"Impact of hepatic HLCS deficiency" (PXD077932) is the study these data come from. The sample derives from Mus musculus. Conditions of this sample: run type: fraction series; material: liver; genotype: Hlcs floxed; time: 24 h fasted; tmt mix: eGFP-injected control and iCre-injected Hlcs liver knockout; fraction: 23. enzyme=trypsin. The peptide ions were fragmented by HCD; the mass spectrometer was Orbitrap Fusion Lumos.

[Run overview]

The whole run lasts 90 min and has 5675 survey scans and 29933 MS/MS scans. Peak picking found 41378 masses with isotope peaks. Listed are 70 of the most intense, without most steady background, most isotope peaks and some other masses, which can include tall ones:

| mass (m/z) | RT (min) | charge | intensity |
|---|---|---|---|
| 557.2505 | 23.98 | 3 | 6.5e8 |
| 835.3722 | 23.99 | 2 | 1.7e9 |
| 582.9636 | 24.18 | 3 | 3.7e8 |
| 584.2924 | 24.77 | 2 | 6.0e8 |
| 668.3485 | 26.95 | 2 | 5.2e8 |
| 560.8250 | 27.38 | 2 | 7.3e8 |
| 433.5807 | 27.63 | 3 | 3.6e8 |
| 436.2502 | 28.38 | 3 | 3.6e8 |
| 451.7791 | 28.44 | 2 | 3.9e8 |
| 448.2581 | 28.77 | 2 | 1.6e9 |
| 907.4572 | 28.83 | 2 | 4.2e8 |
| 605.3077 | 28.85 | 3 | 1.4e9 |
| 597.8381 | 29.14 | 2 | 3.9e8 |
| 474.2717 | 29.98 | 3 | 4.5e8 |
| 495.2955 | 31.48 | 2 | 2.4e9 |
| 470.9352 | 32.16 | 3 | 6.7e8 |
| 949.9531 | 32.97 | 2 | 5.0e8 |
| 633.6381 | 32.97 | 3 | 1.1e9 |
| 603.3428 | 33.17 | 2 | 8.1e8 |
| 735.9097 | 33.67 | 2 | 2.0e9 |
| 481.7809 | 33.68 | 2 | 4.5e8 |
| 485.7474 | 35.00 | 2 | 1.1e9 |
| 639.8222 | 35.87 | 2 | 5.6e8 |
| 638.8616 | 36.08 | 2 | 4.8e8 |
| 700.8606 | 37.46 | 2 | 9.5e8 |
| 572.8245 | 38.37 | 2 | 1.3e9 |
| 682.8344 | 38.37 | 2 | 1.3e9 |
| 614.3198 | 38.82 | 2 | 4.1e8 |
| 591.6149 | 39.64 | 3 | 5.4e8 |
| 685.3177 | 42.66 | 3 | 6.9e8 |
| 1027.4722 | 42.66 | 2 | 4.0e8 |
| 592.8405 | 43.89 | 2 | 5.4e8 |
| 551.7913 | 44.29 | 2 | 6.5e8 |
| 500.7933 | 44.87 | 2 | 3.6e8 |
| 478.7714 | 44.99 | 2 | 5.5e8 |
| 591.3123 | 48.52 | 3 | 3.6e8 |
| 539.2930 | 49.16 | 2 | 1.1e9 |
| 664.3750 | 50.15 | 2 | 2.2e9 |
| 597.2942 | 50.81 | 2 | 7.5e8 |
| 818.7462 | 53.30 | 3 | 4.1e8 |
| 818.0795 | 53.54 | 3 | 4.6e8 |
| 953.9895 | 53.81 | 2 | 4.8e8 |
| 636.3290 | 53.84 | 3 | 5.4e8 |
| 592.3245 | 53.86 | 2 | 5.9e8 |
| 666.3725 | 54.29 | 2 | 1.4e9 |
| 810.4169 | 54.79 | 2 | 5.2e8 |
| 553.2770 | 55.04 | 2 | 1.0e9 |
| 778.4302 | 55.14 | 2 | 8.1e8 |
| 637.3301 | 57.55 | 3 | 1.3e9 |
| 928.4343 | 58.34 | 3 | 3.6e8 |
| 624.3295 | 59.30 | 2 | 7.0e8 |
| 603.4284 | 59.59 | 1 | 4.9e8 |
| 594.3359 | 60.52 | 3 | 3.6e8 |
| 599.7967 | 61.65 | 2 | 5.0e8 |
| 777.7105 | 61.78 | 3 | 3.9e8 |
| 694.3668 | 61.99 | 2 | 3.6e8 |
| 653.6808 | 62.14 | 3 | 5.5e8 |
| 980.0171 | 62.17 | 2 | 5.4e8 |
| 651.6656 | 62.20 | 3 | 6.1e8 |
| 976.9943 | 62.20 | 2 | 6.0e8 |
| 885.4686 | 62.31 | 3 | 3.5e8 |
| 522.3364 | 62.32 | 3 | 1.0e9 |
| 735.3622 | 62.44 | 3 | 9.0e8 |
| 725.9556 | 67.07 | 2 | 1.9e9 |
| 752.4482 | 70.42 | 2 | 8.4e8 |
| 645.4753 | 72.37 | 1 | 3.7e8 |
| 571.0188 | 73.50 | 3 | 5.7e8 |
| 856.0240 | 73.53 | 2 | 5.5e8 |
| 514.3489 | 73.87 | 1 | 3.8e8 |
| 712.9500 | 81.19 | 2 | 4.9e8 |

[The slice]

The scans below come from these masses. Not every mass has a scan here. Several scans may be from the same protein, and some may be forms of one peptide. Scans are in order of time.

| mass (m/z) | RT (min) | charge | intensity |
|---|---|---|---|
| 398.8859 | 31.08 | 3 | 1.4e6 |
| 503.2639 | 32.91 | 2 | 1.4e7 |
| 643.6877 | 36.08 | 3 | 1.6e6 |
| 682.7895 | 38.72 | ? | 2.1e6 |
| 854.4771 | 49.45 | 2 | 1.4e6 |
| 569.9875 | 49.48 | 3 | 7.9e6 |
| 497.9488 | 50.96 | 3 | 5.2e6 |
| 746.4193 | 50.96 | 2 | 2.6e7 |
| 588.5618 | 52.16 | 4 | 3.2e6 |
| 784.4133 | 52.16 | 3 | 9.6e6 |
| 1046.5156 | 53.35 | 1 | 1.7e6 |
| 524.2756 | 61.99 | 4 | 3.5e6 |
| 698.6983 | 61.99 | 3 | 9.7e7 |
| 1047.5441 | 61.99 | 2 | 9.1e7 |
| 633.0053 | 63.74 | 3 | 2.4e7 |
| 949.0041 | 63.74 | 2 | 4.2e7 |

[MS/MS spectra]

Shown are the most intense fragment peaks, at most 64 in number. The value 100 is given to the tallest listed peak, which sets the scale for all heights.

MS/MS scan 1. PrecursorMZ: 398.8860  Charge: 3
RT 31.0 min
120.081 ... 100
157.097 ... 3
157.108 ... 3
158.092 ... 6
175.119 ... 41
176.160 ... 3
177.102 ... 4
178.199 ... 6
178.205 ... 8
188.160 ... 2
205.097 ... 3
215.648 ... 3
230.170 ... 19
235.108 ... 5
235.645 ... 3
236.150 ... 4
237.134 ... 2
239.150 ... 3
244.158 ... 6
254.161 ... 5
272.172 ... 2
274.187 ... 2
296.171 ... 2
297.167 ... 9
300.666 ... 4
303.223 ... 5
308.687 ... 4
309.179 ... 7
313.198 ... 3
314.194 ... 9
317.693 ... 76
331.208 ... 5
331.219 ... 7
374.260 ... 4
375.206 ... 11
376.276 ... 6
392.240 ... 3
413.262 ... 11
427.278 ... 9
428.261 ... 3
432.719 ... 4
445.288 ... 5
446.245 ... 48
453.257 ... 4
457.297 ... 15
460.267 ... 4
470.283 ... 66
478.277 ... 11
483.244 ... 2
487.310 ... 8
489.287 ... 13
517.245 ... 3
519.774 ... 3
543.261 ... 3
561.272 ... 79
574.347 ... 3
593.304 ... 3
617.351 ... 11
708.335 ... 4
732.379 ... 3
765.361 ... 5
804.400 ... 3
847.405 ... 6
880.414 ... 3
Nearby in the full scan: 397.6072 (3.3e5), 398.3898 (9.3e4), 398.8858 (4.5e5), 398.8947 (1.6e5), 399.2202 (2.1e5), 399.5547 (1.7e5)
Peak annotations:
- immonium F, 120.081
- internal GV, 157.097
- y1-H2O, 157.108
- y1-NH3, 158.092
- y1, 175.119
- internal FG-CO, 177.102
- internal FG, 205.097
- y3++, 215.648
- cleaved tag, 230.170
- y4-NH3++, 235.645
- y4++, 244.158
- a1, 303.223
- y5-NH3++, 309.179
- internal GVR, 313.198
- y2-NH3, 314.194
- y5++, 317.693
- b1, 331.219
- y6++, 375.206
- y3-NH3, 413.262
- y7++, 432.719
- b2, 446.245
- internal FGVR, 460.267
- y4-NH3, 470.283
- y4, 487.310
- b3-H2O, 543.261
- b3, 561.272
- y5-NH3, 617.351
- b4, 708.335
- y6-NH3, 732.379
- b5, 765.361
- y7-NH3, 847.405
Ranking:
1. (tmt)-TDDFGVRR [confident, 99%]
Source protein: Sarcosine dehydrogenase, mitochondrial (Sardh, Q99LB7)

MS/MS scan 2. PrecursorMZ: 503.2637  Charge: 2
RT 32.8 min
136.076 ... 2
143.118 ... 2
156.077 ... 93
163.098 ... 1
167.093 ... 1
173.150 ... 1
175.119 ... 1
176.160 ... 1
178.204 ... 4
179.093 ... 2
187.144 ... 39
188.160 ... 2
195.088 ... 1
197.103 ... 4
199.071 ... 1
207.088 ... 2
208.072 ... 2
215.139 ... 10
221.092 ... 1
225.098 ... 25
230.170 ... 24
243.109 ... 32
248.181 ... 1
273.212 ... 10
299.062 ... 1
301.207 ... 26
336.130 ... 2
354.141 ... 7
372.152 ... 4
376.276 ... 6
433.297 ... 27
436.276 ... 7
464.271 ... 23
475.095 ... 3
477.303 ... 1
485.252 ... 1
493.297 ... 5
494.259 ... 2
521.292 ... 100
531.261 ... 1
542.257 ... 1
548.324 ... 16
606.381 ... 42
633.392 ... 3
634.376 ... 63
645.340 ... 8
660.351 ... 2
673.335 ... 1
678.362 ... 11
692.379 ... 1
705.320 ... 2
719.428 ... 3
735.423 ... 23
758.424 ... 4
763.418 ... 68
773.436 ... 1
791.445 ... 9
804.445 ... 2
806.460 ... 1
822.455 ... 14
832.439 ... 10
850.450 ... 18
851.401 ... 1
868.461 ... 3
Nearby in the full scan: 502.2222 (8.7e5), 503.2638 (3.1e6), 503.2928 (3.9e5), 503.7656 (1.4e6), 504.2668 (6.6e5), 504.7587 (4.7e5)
Peak annotations:
- immonium Y, 136.076
- y1, 156.077
- internal YG, 221.092
- y2-H2O, 225.098
- cleaved tag, 230.170
- y2, 243.109
- a1, 273.212
- b1, 301.207
- y3-H2O, 354.141
- y3, 372.152
- a2, 436.276
- b2, 464.271
- a3, 493.297
- parent-H2O++, 494.259
- b3, 521.292
- y5, 542.257
- a4, 606.381
- b4, 634.376
- y6, 705.320
- a5, 735.423
- b5, 763.418
- a6, 822.455
- b6-H2O, 832.439
- b6, 850.450
Ranking:
1. (tmt)-AYGIESH [confident, 98%]
Source protein: Sarcosine dehydrogenase, mitochondrial (Sardh, Q99LB7)

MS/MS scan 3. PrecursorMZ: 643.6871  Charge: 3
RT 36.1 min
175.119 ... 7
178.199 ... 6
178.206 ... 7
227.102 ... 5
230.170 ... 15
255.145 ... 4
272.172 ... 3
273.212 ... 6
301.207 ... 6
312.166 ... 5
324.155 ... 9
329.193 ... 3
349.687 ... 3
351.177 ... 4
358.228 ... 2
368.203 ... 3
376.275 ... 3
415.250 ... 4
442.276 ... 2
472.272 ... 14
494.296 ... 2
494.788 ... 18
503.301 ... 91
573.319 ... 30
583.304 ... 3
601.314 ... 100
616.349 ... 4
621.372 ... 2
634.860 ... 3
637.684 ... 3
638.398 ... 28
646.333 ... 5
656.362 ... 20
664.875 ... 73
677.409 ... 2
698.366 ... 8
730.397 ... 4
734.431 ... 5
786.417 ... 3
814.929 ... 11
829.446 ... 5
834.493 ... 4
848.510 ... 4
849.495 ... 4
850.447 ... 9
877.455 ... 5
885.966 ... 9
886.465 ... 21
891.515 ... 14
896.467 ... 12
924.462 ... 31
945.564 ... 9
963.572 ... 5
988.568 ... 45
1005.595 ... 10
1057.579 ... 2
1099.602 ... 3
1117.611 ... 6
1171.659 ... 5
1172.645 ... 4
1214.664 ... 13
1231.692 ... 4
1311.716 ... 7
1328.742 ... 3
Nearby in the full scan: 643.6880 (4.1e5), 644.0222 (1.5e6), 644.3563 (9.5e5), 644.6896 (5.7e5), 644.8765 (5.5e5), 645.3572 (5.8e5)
Peak annotations:
- y1, 175.119
- internal EP, 227.102
- cleaved tag, 230.170
- y2-NH3, 255.145
- y2, 272.172
- a1, 273.212
- b1, 301.207
- y3-NH3, 312.166
- internal EPP, 324.155
- y3, 329.193
- b2, 358.228
- internal PGGR, 368.203
- b3, 415.250
- y4, 442.276
- b4, 472.272
- y10-NH3++, 494.788
- y10++, 503.301
- a5, 573.319
- b5-H2O, 583.304
- b5, 601.314
- y12++, 616.349
- y6-NH3, 621.372
- parent-H2O+++, 637.684
- y6, 638.398
- b12++, 646.333
- y13-NH3++, 656.362
- y13++, 664.875
- b6, 698.366
- y16++, 786.417
- y17++, 814.929
- b16++, 829.446
- y8-NH3, 834.493
- y9-NH3, 891.515
- a8, 896.467
- b8, 924.462
- y10-NH3, 988.568
- y10, 1005.595
- y11-NH3, 1117.611
- y12-NH3, 1214.664
- y12, 1231.692
- y13-NH3, 1311.716
- y13, 1328.742
Ranking:
1. (tmt)-AGGGEPPEPGGRPVLGPR [confident, 99%]
Source protein: Proteasome activator complex subunit 4 (Psme4, Q5SSW2)

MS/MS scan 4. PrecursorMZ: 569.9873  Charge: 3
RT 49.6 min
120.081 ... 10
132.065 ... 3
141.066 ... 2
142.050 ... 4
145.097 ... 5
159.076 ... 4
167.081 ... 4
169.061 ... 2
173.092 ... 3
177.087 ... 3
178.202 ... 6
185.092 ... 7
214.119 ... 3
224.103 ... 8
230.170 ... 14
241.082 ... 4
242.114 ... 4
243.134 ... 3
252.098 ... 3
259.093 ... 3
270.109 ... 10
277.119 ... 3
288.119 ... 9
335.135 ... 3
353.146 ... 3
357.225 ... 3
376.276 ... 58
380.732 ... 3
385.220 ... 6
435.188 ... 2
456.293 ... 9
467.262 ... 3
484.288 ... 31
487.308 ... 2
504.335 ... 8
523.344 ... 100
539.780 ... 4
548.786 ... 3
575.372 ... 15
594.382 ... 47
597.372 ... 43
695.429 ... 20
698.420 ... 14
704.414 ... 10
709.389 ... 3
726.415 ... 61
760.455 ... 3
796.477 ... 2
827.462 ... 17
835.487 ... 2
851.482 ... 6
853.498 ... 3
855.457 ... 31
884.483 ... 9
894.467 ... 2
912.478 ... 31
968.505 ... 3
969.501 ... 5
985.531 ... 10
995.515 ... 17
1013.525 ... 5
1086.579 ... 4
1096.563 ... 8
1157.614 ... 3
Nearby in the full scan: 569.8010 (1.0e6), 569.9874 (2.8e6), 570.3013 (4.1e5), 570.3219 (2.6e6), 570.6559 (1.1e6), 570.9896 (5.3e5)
Peak annotations:
- immonium F, 120.081
- internal TA-CO, 145.097
- internal TA, 173.092
- cleaved tag, 230.170
- y1, 376.276
- y2, 523.344
- y3, 594.382
- y4, 695.429
- b5-H2O, 835.487
- b5, 853.498
- y5, 855.457
- b6-H2O, 995.515
- b6, 1013.525
- b7-H2O, 1096.563
Ranking:
1. (tmt)-ILYSFC(cam)TAFK(tmt) [fairly confident, 90%]
Source protein: Rab GTPase-activating protein 1-like (Rabgap1l, A6H6A9)

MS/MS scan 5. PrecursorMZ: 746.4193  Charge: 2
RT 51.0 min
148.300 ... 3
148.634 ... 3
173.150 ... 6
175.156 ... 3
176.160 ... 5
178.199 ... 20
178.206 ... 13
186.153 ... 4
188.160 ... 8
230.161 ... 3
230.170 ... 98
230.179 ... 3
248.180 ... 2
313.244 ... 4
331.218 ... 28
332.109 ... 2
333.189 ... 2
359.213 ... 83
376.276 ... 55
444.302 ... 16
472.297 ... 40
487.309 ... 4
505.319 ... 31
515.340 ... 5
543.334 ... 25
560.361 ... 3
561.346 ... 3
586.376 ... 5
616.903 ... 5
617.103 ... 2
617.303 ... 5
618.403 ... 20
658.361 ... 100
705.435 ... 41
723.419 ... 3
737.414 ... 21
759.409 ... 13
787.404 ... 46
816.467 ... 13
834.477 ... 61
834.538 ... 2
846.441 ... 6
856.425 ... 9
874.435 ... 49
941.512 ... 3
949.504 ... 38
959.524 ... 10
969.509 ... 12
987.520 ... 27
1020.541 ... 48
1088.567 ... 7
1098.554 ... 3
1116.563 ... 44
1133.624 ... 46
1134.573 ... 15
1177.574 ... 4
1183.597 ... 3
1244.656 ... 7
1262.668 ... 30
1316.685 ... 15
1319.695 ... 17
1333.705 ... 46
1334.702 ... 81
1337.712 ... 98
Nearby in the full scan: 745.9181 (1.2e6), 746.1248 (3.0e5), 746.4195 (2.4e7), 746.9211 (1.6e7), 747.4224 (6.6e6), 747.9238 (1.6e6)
Peak annotations:
- cleaved tag, 230.170
- a1, 331.218
- internal DES, 332.109
- b1, 359.213
- y1, 376.276
- a2, 444.302
- b2, 472.297
- y2-H2O, 487.309
- y2, 505.319
- a3, 515.340
- b3, 543.334
- y3, 618.403
- b4, 658.361
- y4, 705.435
- parent-H2O++, 737.414
- a5, 759.409
- b5, 787.404
- y5-H2O, 816.467
- y5, 834.477
- a6, 846.441
- b6-H2O, 856.425
- b6, 874.435
- y6, 949.504
- a7, 959.524
- b7-H2O, 969.509
- b7, 987.520
- y7, 1020.541
- a8, 1088.567
- b8-H2O, 1098.554
- b8, 1116.563
- y8, 1133.624
Ranking:
1. (tmt)-ELADESLEK(tmt) [confident, 99%]
Source protein: Acetyl-coenzyme A synthetase, cytoplasmic (Acss2, Q9QXG4)

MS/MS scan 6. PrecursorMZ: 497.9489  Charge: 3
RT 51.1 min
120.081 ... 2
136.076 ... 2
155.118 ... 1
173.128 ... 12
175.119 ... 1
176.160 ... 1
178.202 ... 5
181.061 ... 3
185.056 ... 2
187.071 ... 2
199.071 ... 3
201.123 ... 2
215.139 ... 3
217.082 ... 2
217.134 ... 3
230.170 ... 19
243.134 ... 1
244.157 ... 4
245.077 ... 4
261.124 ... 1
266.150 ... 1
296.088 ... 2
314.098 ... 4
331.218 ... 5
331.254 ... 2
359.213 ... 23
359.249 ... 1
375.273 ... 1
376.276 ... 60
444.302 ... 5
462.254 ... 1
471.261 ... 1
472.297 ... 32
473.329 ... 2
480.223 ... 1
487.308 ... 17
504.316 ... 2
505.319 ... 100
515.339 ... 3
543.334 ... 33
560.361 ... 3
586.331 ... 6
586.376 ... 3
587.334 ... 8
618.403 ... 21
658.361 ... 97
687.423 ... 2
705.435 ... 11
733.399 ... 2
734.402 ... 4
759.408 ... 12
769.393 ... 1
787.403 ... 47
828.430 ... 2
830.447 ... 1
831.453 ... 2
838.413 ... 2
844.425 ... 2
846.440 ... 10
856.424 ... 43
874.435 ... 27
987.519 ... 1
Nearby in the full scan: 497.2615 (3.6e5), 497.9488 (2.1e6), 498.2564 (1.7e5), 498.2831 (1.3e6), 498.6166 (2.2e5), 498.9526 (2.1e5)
Same neutral mass as scan 5, in a different charge state and at about the same time. Recurring here: scan 5's b4, b5, b6, b7, y1, y2, y3 and y4.
Peak annotations:
- internal SL-CO, 173.128
- internal AD, 187.071
- internal ES-H2O, 199.071
- internal SL, 201.123
- internal LE-CO, 215.139
- internal ES, 217.082
- cleaved tag, 230.170
- internal LE, 243.134
- y2-H2O++, 244.157
- internal DE, 245.077
- a1, 331.218
- b1, 359.213
- y1-NH3, 359.249
- y1, 376.276
- a2, 444.302
- b2, 472.297
- y2-H2O, 487.308
- y2, 505.319
- a3, 515.339
- b3, 543.334
- y3, 618.403
- b4, 658.361
- y4-H2O, 687.423
- y4, 705.435
- a5, 759.408
- b5-H2O, 769.393
- b5, 787.403
- a6, 846.440
- b6-H2O, 856.424
- b6, 874.435
- b7, 987.519
Ranking:
1. (tmt)-ELADESLEK(tmt) [confident, 99%]
Source protein: Acetyl-coenzyme A synthetase, cytoplasmic (Acss2, Q9QXG4)

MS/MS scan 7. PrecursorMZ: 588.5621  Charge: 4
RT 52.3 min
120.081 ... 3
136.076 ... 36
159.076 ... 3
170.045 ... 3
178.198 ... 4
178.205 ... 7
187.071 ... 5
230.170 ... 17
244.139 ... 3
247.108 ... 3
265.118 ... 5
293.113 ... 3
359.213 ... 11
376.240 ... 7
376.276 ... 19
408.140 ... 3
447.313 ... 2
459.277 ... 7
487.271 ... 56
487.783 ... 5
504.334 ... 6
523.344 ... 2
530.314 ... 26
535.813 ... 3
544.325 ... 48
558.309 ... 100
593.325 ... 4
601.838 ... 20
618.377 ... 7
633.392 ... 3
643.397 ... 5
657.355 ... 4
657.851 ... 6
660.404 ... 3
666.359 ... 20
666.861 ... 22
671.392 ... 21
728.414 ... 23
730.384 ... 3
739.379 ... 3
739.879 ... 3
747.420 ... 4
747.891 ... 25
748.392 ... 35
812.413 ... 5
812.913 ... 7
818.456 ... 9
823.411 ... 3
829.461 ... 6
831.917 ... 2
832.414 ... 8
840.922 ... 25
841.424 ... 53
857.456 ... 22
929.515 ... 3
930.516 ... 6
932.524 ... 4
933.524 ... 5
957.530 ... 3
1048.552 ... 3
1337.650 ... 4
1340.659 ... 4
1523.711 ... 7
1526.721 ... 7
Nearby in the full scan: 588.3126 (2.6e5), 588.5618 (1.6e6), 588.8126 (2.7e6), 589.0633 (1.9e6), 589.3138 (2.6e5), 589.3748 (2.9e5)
Peak annotations:
- immonium Y, 136.076
- internal GE-CO, 159.076
- internal GE, 187.071
- cleaved tag, 230.170
- internal EY-CO, 265.118
- internal EY, 293.113
- b1, 359.213
- y1, 376.276
- internal YED, 408.140
- a2, 459.277
- b2, 487.271
- y6++, 487.783
- y2, 504.334
- a3, 530.314
- y7-NH3++, 535.813
- y7++, 544.325
- b3, 558.309
- y8-NH3++, 593.325
- y8++, 601.838
- y3, 618.377
- a4, 643.397
- y9-H2O++, 657.355
- y9-NH3++, 657.851
- y9++, 666.359
- y9++ isotope, 666.861
- b4, 671.392
- b5, 728.414
- y10-NH3++, 739.379
- y10-NH3++ isotope, 739.879
- y4, 747.420
- y10++, 747.891
- y10++ isotope, 748.392
- y11++, 812.413
- y11++ isotope, 812.913
- y5, 818.456
- a6, 829.461
- y12-H2O++, 831.917
- y12-NH3++, 832.414
- y12++, 840.922
- b6, 857.456
- y6-NH3, 957.530
Ranking:
1. (tmt)-EQAIGEYEDLRAENQK(tmt) [confident, 99%]
Source protein: Shootin-1 (Shtn1, Q8K2Q9)

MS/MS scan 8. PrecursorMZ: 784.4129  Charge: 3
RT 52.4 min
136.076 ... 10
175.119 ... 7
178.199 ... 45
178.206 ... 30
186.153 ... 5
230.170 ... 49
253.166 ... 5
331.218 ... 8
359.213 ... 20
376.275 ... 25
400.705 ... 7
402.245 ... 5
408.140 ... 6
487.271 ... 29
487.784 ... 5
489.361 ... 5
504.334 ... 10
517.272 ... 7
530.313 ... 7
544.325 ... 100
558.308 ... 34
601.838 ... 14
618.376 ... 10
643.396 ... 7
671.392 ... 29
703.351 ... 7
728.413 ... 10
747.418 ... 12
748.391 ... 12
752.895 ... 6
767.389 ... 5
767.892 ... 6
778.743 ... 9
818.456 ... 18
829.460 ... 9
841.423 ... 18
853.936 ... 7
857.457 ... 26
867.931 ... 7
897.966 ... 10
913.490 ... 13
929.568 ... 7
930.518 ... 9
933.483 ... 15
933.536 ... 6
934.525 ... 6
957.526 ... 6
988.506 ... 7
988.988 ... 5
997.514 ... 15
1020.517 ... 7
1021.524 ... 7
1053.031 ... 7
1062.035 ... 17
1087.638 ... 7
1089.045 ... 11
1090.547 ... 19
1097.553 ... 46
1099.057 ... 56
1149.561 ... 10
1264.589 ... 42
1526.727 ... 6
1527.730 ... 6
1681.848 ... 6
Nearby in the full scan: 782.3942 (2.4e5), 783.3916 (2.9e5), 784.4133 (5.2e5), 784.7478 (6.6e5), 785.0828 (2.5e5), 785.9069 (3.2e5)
Same neutral mass as scan 7, in a different charge state and at about the same time. Recurring here: that scan's y1, y2, y3, y4, y5, y6++, y7++ and y8++.
Peak annotations:
- immonium Y, 136.076
- cleaved tag, 230.170
- a1, 331.218
- b1, 359.213
- y1, 376.275
- internal YED, 408.140
- b2, 487.271
- y6++, 487.784
- y2, 504.334
- a3, 530.313
- y7++, 544.325
- b3, 558.308
- y8++, 601.838
- y3, 618.376
- a4, 643.396
- b4, 671.392
- b5, 728.413
- y4, 747.418
- b11++, 767.389
- b11++ isotope, 767.892
- parent-NH3+++, 778.743
- y5, 818.456
- a6, 829.460
- b6, 857.457
- y6-NH3, 957.526
- y15-NH3++, 988.506
- b7, 1020.517
- b7 isotope, 1021.524
- y7, 1087.638
- b8, 1149.561
- b9, 1264.589
Ranking:
1. (tmt)-EQAIGEYEDLRAENQK(tmt) [confident, 99%]
Source protein: Shootin-1 (Shtn1, Q8K2Q9)

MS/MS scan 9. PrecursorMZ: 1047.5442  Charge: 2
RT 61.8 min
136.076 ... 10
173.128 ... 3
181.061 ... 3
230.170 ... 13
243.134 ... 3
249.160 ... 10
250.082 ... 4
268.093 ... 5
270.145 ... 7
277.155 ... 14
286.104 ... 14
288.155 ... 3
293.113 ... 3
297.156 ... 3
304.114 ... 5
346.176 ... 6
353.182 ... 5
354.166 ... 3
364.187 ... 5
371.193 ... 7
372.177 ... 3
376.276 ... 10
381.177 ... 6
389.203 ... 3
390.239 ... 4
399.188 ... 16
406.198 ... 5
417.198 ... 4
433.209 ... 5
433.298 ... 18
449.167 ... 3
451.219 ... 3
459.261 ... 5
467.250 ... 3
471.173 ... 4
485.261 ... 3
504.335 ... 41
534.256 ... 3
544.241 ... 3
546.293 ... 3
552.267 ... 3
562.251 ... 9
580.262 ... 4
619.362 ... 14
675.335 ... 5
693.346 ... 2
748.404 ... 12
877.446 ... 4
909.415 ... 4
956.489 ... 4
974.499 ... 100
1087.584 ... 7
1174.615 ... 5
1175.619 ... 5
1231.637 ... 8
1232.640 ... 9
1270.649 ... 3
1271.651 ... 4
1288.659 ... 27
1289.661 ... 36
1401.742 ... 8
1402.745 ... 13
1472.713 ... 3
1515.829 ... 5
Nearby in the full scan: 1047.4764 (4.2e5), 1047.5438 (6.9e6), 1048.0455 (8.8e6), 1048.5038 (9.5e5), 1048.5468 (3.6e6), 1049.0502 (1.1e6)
Peak annotations:
- immonium Y, 136.076
- cleaved tag, 230.170
- internal IY-CO, 249.160
- internal SSI-H2O, 270.145
- internal IY, 277.155
- b3-H2O, 286.104
- internal SSI, 288.155
- b3, 304.114
- internal SIY-H2O, 346.176
- internal SIY, 364.187
- y1, 376.276
- a4, 389.203
- internal IYL, 390.239
- b4-H2O, 399.188
- b4, 417.198
- y2, 433.298
- internal SSIY, 451.219
- internal PEED, 471.173
- y3, 504.335
- a5, 552.267
- b5-H2O, 562.251
- b5, 580.262
- y4, 619.362
- b6-H2O, 675.335
- b6, 693.346
- y5, 748.404
- y6, 877.446
- y7-H2O, 956.489
- y7, 974.499
- y8, 1087.584
- y9, 1174.615
- y9 isotope, 1175.619
- y10, 1231.637
- y10 isotope, 1232.640
- y11-H2O, 1270.649
- y11-H2O isotope, 1271.651
- y11, 1288.659
- y11 isotope, 1289.661
- y12, 1401.742
Ranking:
1. ESSIYLIGGSIPEEDAGK(tmt) [confident, 99%]
Source protein: Omega-amidase NIT2 (Nit2, Q9JHW2)

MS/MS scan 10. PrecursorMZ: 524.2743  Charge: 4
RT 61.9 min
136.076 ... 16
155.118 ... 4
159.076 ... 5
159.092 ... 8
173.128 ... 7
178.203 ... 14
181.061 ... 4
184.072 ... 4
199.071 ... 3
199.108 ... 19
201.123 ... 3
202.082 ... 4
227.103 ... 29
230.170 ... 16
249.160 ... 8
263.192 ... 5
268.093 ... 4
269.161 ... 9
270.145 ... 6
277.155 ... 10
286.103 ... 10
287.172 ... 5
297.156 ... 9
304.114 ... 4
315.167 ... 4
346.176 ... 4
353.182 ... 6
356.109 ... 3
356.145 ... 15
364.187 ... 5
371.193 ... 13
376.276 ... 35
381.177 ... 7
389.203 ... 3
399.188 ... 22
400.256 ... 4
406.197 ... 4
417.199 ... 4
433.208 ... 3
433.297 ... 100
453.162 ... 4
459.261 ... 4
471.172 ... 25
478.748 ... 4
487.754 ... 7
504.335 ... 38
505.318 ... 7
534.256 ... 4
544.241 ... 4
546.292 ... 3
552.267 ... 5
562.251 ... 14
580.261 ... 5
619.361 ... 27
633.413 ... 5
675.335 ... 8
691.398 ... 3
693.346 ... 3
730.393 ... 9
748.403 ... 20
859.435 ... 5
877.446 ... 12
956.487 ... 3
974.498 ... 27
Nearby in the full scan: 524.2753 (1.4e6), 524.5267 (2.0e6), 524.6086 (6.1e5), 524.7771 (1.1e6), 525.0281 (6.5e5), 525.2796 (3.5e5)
Same neutral mass as scan 9, at another charge and at about the same time. Shared peaks include scan 9's b6, y1, y2, y3, y4, y5, y6 and y7.
Peak annotations:
- immonium Y, 136.076
- internal SI-CO, 173.128
- internal GGS-H2O, 184.072
- b2-H2O, 199.071
- internal PE-CO, 199.108
- internal SI, 201.123
- internal GGS, 202.082
- internal PE, 227.103
- cleaved tag, 230.170
- internal IY-CO, 249.160
- internal IY, 277.155
- b3-H2O, 286.103
- b3, 304.114
- internal IGGS, 315.167
- internal SIY-H2O, 346.176
- internal PEE, 356.145
- internal SIY, 364.187
- y1, 376.276
- a4, 389.203
- b4-H2O, 399.188
- b4, 417.199
- y2, 433.297
- internal PEED, 471.172
- y7-H2O++, 478.748
- y7++, 487.754
- y3, 504.335
- a5, 552.267
- b5-H2O, 562.251
- b5, 580.261
- y4, 619.361
- b6-H2O, 675.335
- b6, 693.346
- y5-H2O, 730.393
- y5, 748.403
- y6-H2O, 859.435
- y6, 877.446
- y7-H2O, 956.487
- y7, 974.498
Ranking:
1. ESSIYLIGGSIPEEDAGK(tmt) [confident, 99%]
Source protein: Omega-amidase NIT2 (Nit2, Q9JHW2)

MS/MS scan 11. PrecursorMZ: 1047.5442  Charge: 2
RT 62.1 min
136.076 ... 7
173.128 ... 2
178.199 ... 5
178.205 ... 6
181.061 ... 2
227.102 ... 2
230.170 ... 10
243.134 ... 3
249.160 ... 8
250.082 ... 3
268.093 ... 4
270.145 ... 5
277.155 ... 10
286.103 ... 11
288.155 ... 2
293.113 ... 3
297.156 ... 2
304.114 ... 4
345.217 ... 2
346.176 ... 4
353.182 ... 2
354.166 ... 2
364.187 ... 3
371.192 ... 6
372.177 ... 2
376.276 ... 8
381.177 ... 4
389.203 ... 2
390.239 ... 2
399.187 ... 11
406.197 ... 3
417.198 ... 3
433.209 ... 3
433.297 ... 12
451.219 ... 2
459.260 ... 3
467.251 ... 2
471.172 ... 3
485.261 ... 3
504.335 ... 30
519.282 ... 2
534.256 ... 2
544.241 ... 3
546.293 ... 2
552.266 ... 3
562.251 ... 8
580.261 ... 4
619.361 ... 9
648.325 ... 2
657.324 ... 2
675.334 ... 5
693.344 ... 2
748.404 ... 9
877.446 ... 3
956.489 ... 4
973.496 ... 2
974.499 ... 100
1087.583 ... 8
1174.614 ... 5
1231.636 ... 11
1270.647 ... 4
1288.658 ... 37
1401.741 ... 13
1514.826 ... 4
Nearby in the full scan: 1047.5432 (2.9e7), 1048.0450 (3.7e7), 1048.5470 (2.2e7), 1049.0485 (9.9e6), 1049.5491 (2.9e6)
The same precursor as scan 9 and at about the same time. The peaks in common include scan 9's y5, y6, y7, y8, y9, y10, y11 and y12.
Peak annotations:
- immonium Y, 136.076
- internal PE, 227.102
- cleaved tag, 230.170
- internal IY-CO, 249.160
- internal SSI-H2O, 270.145
- internal IY, 277.155
- b3-H2O, 286.103
- internal SSI, 288.155
- b3, 304.114
- internal SIY-H2O, 346.176
- internal SIY, 364.187
- y1, 376.276
- a4, 389.203
- internal IYL, 390.239
- b4-H2O, 399.187
- b4, 417.198
- y2, 433.297
- internal SSIY, 451.219
- internal PEED, 471.172
- y3, 504.335
- a5, 552.266
- b5-H2O, 562.251
- b5, 580.261
- y4, 619.361
- b6-H2O, 675.334
- b6, 693.344
- y5, 748.404
- y6, 877.446
- y7-H2O, 956.489
- y7, 974.499
- y8, 1087.583
- y9, 1174.614
- y10, 1231.636
- y11-H2O, 1270.647
- y11, 1288.658
- y12, 1401.741
- y13, 1514.826
Ranking:
1. ESSIYLIGGSIPEEDAGK(tmt) [confident, 99%]
Source protein: Omega-amidase NIT2 (Nit2, Q9JHW2)

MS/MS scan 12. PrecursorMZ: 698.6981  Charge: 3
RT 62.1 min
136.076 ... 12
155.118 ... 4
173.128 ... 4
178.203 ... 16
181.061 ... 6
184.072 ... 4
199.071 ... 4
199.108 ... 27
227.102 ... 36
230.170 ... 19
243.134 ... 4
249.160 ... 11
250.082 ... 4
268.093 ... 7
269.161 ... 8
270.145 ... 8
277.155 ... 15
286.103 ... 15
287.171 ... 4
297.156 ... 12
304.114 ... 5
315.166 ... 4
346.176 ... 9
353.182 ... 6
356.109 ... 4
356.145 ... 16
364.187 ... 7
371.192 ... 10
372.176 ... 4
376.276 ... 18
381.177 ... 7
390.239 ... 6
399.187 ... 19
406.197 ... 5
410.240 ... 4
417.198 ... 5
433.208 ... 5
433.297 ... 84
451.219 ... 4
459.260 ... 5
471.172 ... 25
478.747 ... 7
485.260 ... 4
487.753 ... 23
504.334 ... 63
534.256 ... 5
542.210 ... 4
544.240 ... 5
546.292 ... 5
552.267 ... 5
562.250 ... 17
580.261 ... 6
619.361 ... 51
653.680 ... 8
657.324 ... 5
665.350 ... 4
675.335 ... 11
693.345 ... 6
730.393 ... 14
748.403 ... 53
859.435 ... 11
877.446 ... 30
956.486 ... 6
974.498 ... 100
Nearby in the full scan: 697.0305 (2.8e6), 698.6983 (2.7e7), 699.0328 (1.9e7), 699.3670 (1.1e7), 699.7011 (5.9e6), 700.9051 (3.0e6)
Same neutral mass as scan 9, at another charge and at about the same time. The peaks in common include scan 9's b6, y1, y2, y3, y4, y5, y6 and y7.
Peak annotations:
- immonium Y, 136.076
- b2-H2O, 199.071
- internal PE-CO, 199.108
- internal PE, 227.102
- cleaved tag, 230.170
- internal IY-CO, 249.160
- internal IY, 277.155
- b3-H2O, 286.103
- b3, 304.114
- internal IGGS, 315.166
- internal SIY-H2O, 346.176
- internal PEE, 356.145
- internal SIY, 364.187
- y1, 376.276
- internal IYL, 390.239
- b4-H2O, 399.187
- b4, 417.198
- y2, 433.297
- internal SSIY, 451.219
- internal PEED, 471.172
- y7-H2O++, 478.747
- y7++, 487.753
- y3, 504.334
- internal PEEDA, 542.210
- a5, 552.267
- b5-H2O, 562.250
- b5, 580.261
- y4, 619.361
- a6, 665.350
- b6-H2O, 675.335
- b6, 693.345
- y5-H2O, 730.393
- y5, 748.403
- y6-H2O, 859.435
- y6, 877.446
- y7-H2O, 956.486
- y7, 974.498
Ranking:
1. ESSIYLIGGSIPEEDAGK(tmt) [confident, 99%]
Source protein: Omega-amidase NIT2 (Nit2, Q9JHW2)

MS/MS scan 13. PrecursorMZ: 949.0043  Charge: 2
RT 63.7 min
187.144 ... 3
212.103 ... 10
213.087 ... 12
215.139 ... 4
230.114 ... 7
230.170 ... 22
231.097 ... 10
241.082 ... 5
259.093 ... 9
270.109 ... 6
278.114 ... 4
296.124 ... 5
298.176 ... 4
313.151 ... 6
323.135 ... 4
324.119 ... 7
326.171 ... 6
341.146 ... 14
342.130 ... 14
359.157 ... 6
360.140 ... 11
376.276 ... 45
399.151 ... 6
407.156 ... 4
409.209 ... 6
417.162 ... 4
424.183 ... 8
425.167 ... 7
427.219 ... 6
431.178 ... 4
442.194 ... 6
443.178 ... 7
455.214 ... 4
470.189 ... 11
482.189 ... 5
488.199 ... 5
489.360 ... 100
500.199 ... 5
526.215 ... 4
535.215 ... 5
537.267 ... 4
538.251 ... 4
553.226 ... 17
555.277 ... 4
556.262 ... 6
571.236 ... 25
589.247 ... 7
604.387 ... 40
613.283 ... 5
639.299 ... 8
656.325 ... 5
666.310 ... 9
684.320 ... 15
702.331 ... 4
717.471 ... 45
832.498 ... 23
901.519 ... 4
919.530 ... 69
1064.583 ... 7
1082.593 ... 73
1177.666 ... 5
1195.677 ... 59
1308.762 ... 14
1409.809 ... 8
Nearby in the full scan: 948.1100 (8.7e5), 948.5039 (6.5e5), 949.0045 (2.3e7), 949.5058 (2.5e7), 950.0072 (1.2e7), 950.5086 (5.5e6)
Peak annotations:
- internal TI-CO, 187.144
- b3-H2O, 212.103
- internal TE-H2O, 213.087
- internal TI, 215.139
- b3, 230.114
- cleaved tag, 230.170
- internal TE, 231.097
- internal EE-H2O, 241.082
- internal EE, 259.093
- b4-H2O, 341.146
- internal TEE-H2O, 342.130
- b4, 359.157
- internal TEE, 360.140
- y1, 376.276
- internal GTEE, 417.162
- internal SDID, 431.178
- b5-H2O, 470.189
- b5, 488.199
- y2, 489.360
- b6-H2O, 571.236
- b6, 589.247
- y3, 604.387
- b7-H2O, 684.320
- b7, 702.331
- y4, 717.471
- y5, 832.498
- y6-H2O, 901.519
- y6, 919.530
- y7-H2O, 1064.583
- y7, 1082.593
- y8-H2O, 1177.666
- y8, 1195.677
- y9, 1308.762
- y10, 1409.809
Ranking:
1. AGTEETILYSDIDLK(tmt) [confident, 99%]
Source protein: Omega-amidase NIT2 (Nit2, Q9JHW2)

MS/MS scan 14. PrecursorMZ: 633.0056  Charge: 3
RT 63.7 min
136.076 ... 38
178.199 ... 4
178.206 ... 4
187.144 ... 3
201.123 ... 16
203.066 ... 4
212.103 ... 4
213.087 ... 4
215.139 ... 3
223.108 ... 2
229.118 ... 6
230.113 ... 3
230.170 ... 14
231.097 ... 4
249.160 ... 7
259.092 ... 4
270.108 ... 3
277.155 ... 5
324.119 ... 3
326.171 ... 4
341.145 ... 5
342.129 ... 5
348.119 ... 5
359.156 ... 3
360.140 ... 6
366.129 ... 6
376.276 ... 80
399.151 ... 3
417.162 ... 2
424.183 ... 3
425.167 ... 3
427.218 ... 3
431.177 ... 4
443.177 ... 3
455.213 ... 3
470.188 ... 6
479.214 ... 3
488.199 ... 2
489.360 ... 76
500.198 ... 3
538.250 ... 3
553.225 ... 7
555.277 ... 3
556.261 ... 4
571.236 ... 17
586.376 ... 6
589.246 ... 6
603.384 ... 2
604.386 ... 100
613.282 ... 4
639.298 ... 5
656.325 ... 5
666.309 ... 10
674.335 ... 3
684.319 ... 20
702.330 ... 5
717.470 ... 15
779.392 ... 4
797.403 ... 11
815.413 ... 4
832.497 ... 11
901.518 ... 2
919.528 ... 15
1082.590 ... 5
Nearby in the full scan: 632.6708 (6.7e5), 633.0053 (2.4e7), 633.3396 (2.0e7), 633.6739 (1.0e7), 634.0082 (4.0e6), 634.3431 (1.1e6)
Same neutral mass as scan 13, at another charge and at about the same time. Shared peaks include scan 13's b7, y1, y2, y3, y4, y5, y6 and y7.
Peak annotations:
- immonium Y, 136.076
- internal TI-CO, 187.144
- internal DI-CO, 201.123
- internal SD, 203.066
- b3-H2O, 212.103
- internal TE-H2O, 213.087
- internal TI, 215.139
- internal DI, 229.118
- b3, 230.113
- cleaved tag, 230.170
- internal TE, 231.097
- internal LY-CO, 249.160
- internal EE, 259.092
- internal LY, 277.155
- b4-H2O, 341.145
- internal TEE-H2O, 342.129
- internal YSD-H2O, 348.119
- b4, 359.156
- internal TEE, 360.140
- internal YSD, 366.129
- y1, 376.276
- internal GTEE, 417.162
- internal SDID, 431.177
- b5-H2O, 470.188
- internal LYSD, 479.214
- b5, 488.199
- y2, 489.360
- b6-H2O, 571.236
- y3-H2O, 586.376
- b6, 589.246
- y3, 604.386
- a7, 674.335
- b7-H2O, 684.319
- b7, 702.330
- y4, 717.470
- b8-H2O, 797.403
- b8, 815.413
- y5, 832.497
- y6-H2O, 901.518
- y6, 919.528
- y7, 1082.590
Ranking:
1. AGTEETILYSDIDLK(tmt) [confident, 99%]
Source protein: Omega-amidase NIT2 (Nit2, Q9JHW2)

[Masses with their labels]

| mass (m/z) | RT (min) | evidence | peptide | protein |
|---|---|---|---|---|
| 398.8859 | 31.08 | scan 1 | (tmt)-TDDFGVRR | Sardh |
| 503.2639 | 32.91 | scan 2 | (tmt)-AYGIESH | Sardh |
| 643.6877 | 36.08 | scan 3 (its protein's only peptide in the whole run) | (tmt)-AGGGEPPEPGGRPVLGPR | Psme4 (rests on one peptide) |
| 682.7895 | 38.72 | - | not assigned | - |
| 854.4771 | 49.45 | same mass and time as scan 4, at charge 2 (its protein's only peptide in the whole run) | (tmt)-ILYSFC(cam)TAFK(tmt) | Rabgap1l (rests on one peptide) |
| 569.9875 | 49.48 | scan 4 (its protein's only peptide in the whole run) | (tmt)-ILYSFC(cam)TAFK(tmt) | Rabgap1l (rests on one peptide) |
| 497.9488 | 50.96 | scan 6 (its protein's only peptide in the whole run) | (tmt)-ELADESLEK(tmt) | Acss2 (rests on one peptide) |
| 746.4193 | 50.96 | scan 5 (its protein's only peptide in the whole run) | (tmt)-ELADESLEK(tmt) | Acss2 (rests on one peptide) |
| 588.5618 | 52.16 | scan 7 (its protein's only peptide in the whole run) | (tmt)-EQAIGEYEDLRAENQK(tmt) | Shtn1 (rests on one peptide) |
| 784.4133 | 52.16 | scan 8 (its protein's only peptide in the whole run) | (tmt)-EQAIGEYEDLRAENQK(tmt) | Shtn1 (rests on one peptide) |
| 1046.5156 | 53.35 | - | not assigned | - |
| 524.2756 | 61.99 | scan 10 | ESSIYLIGGSIPEEDAGK(tmt) | Nit2 |
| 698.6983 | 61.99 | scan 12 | ESSIYLIGGSIPEEDAGK(tmt) | Nit2 |
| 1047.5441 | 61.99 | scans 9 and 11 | ESSIYLIGGSIPEEDAGK(tmt) | Nit2 |
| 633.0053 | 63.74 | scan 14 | AGTEETILYSDIDLK(tmt) | Nit2 |
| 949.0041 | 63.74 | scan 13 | AGTEETILYSDIDLK(tmt) | Nit2 |

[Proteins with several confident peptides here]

- Scans 1 and 2: 2 peptides of Sarcosine dehydrogenase, mitochondrial (Sardh, Q99LB7). These scans cover residues 175-181 and 245-252 of its 919 residues.
- Scans 9, 10, 11, 12, 13 and 14: 2 peptides of Omega-amidase NIT2 (Nit2, Q9JHW2). These scans cover residues 75-92 and 235-249 of its 276 residues.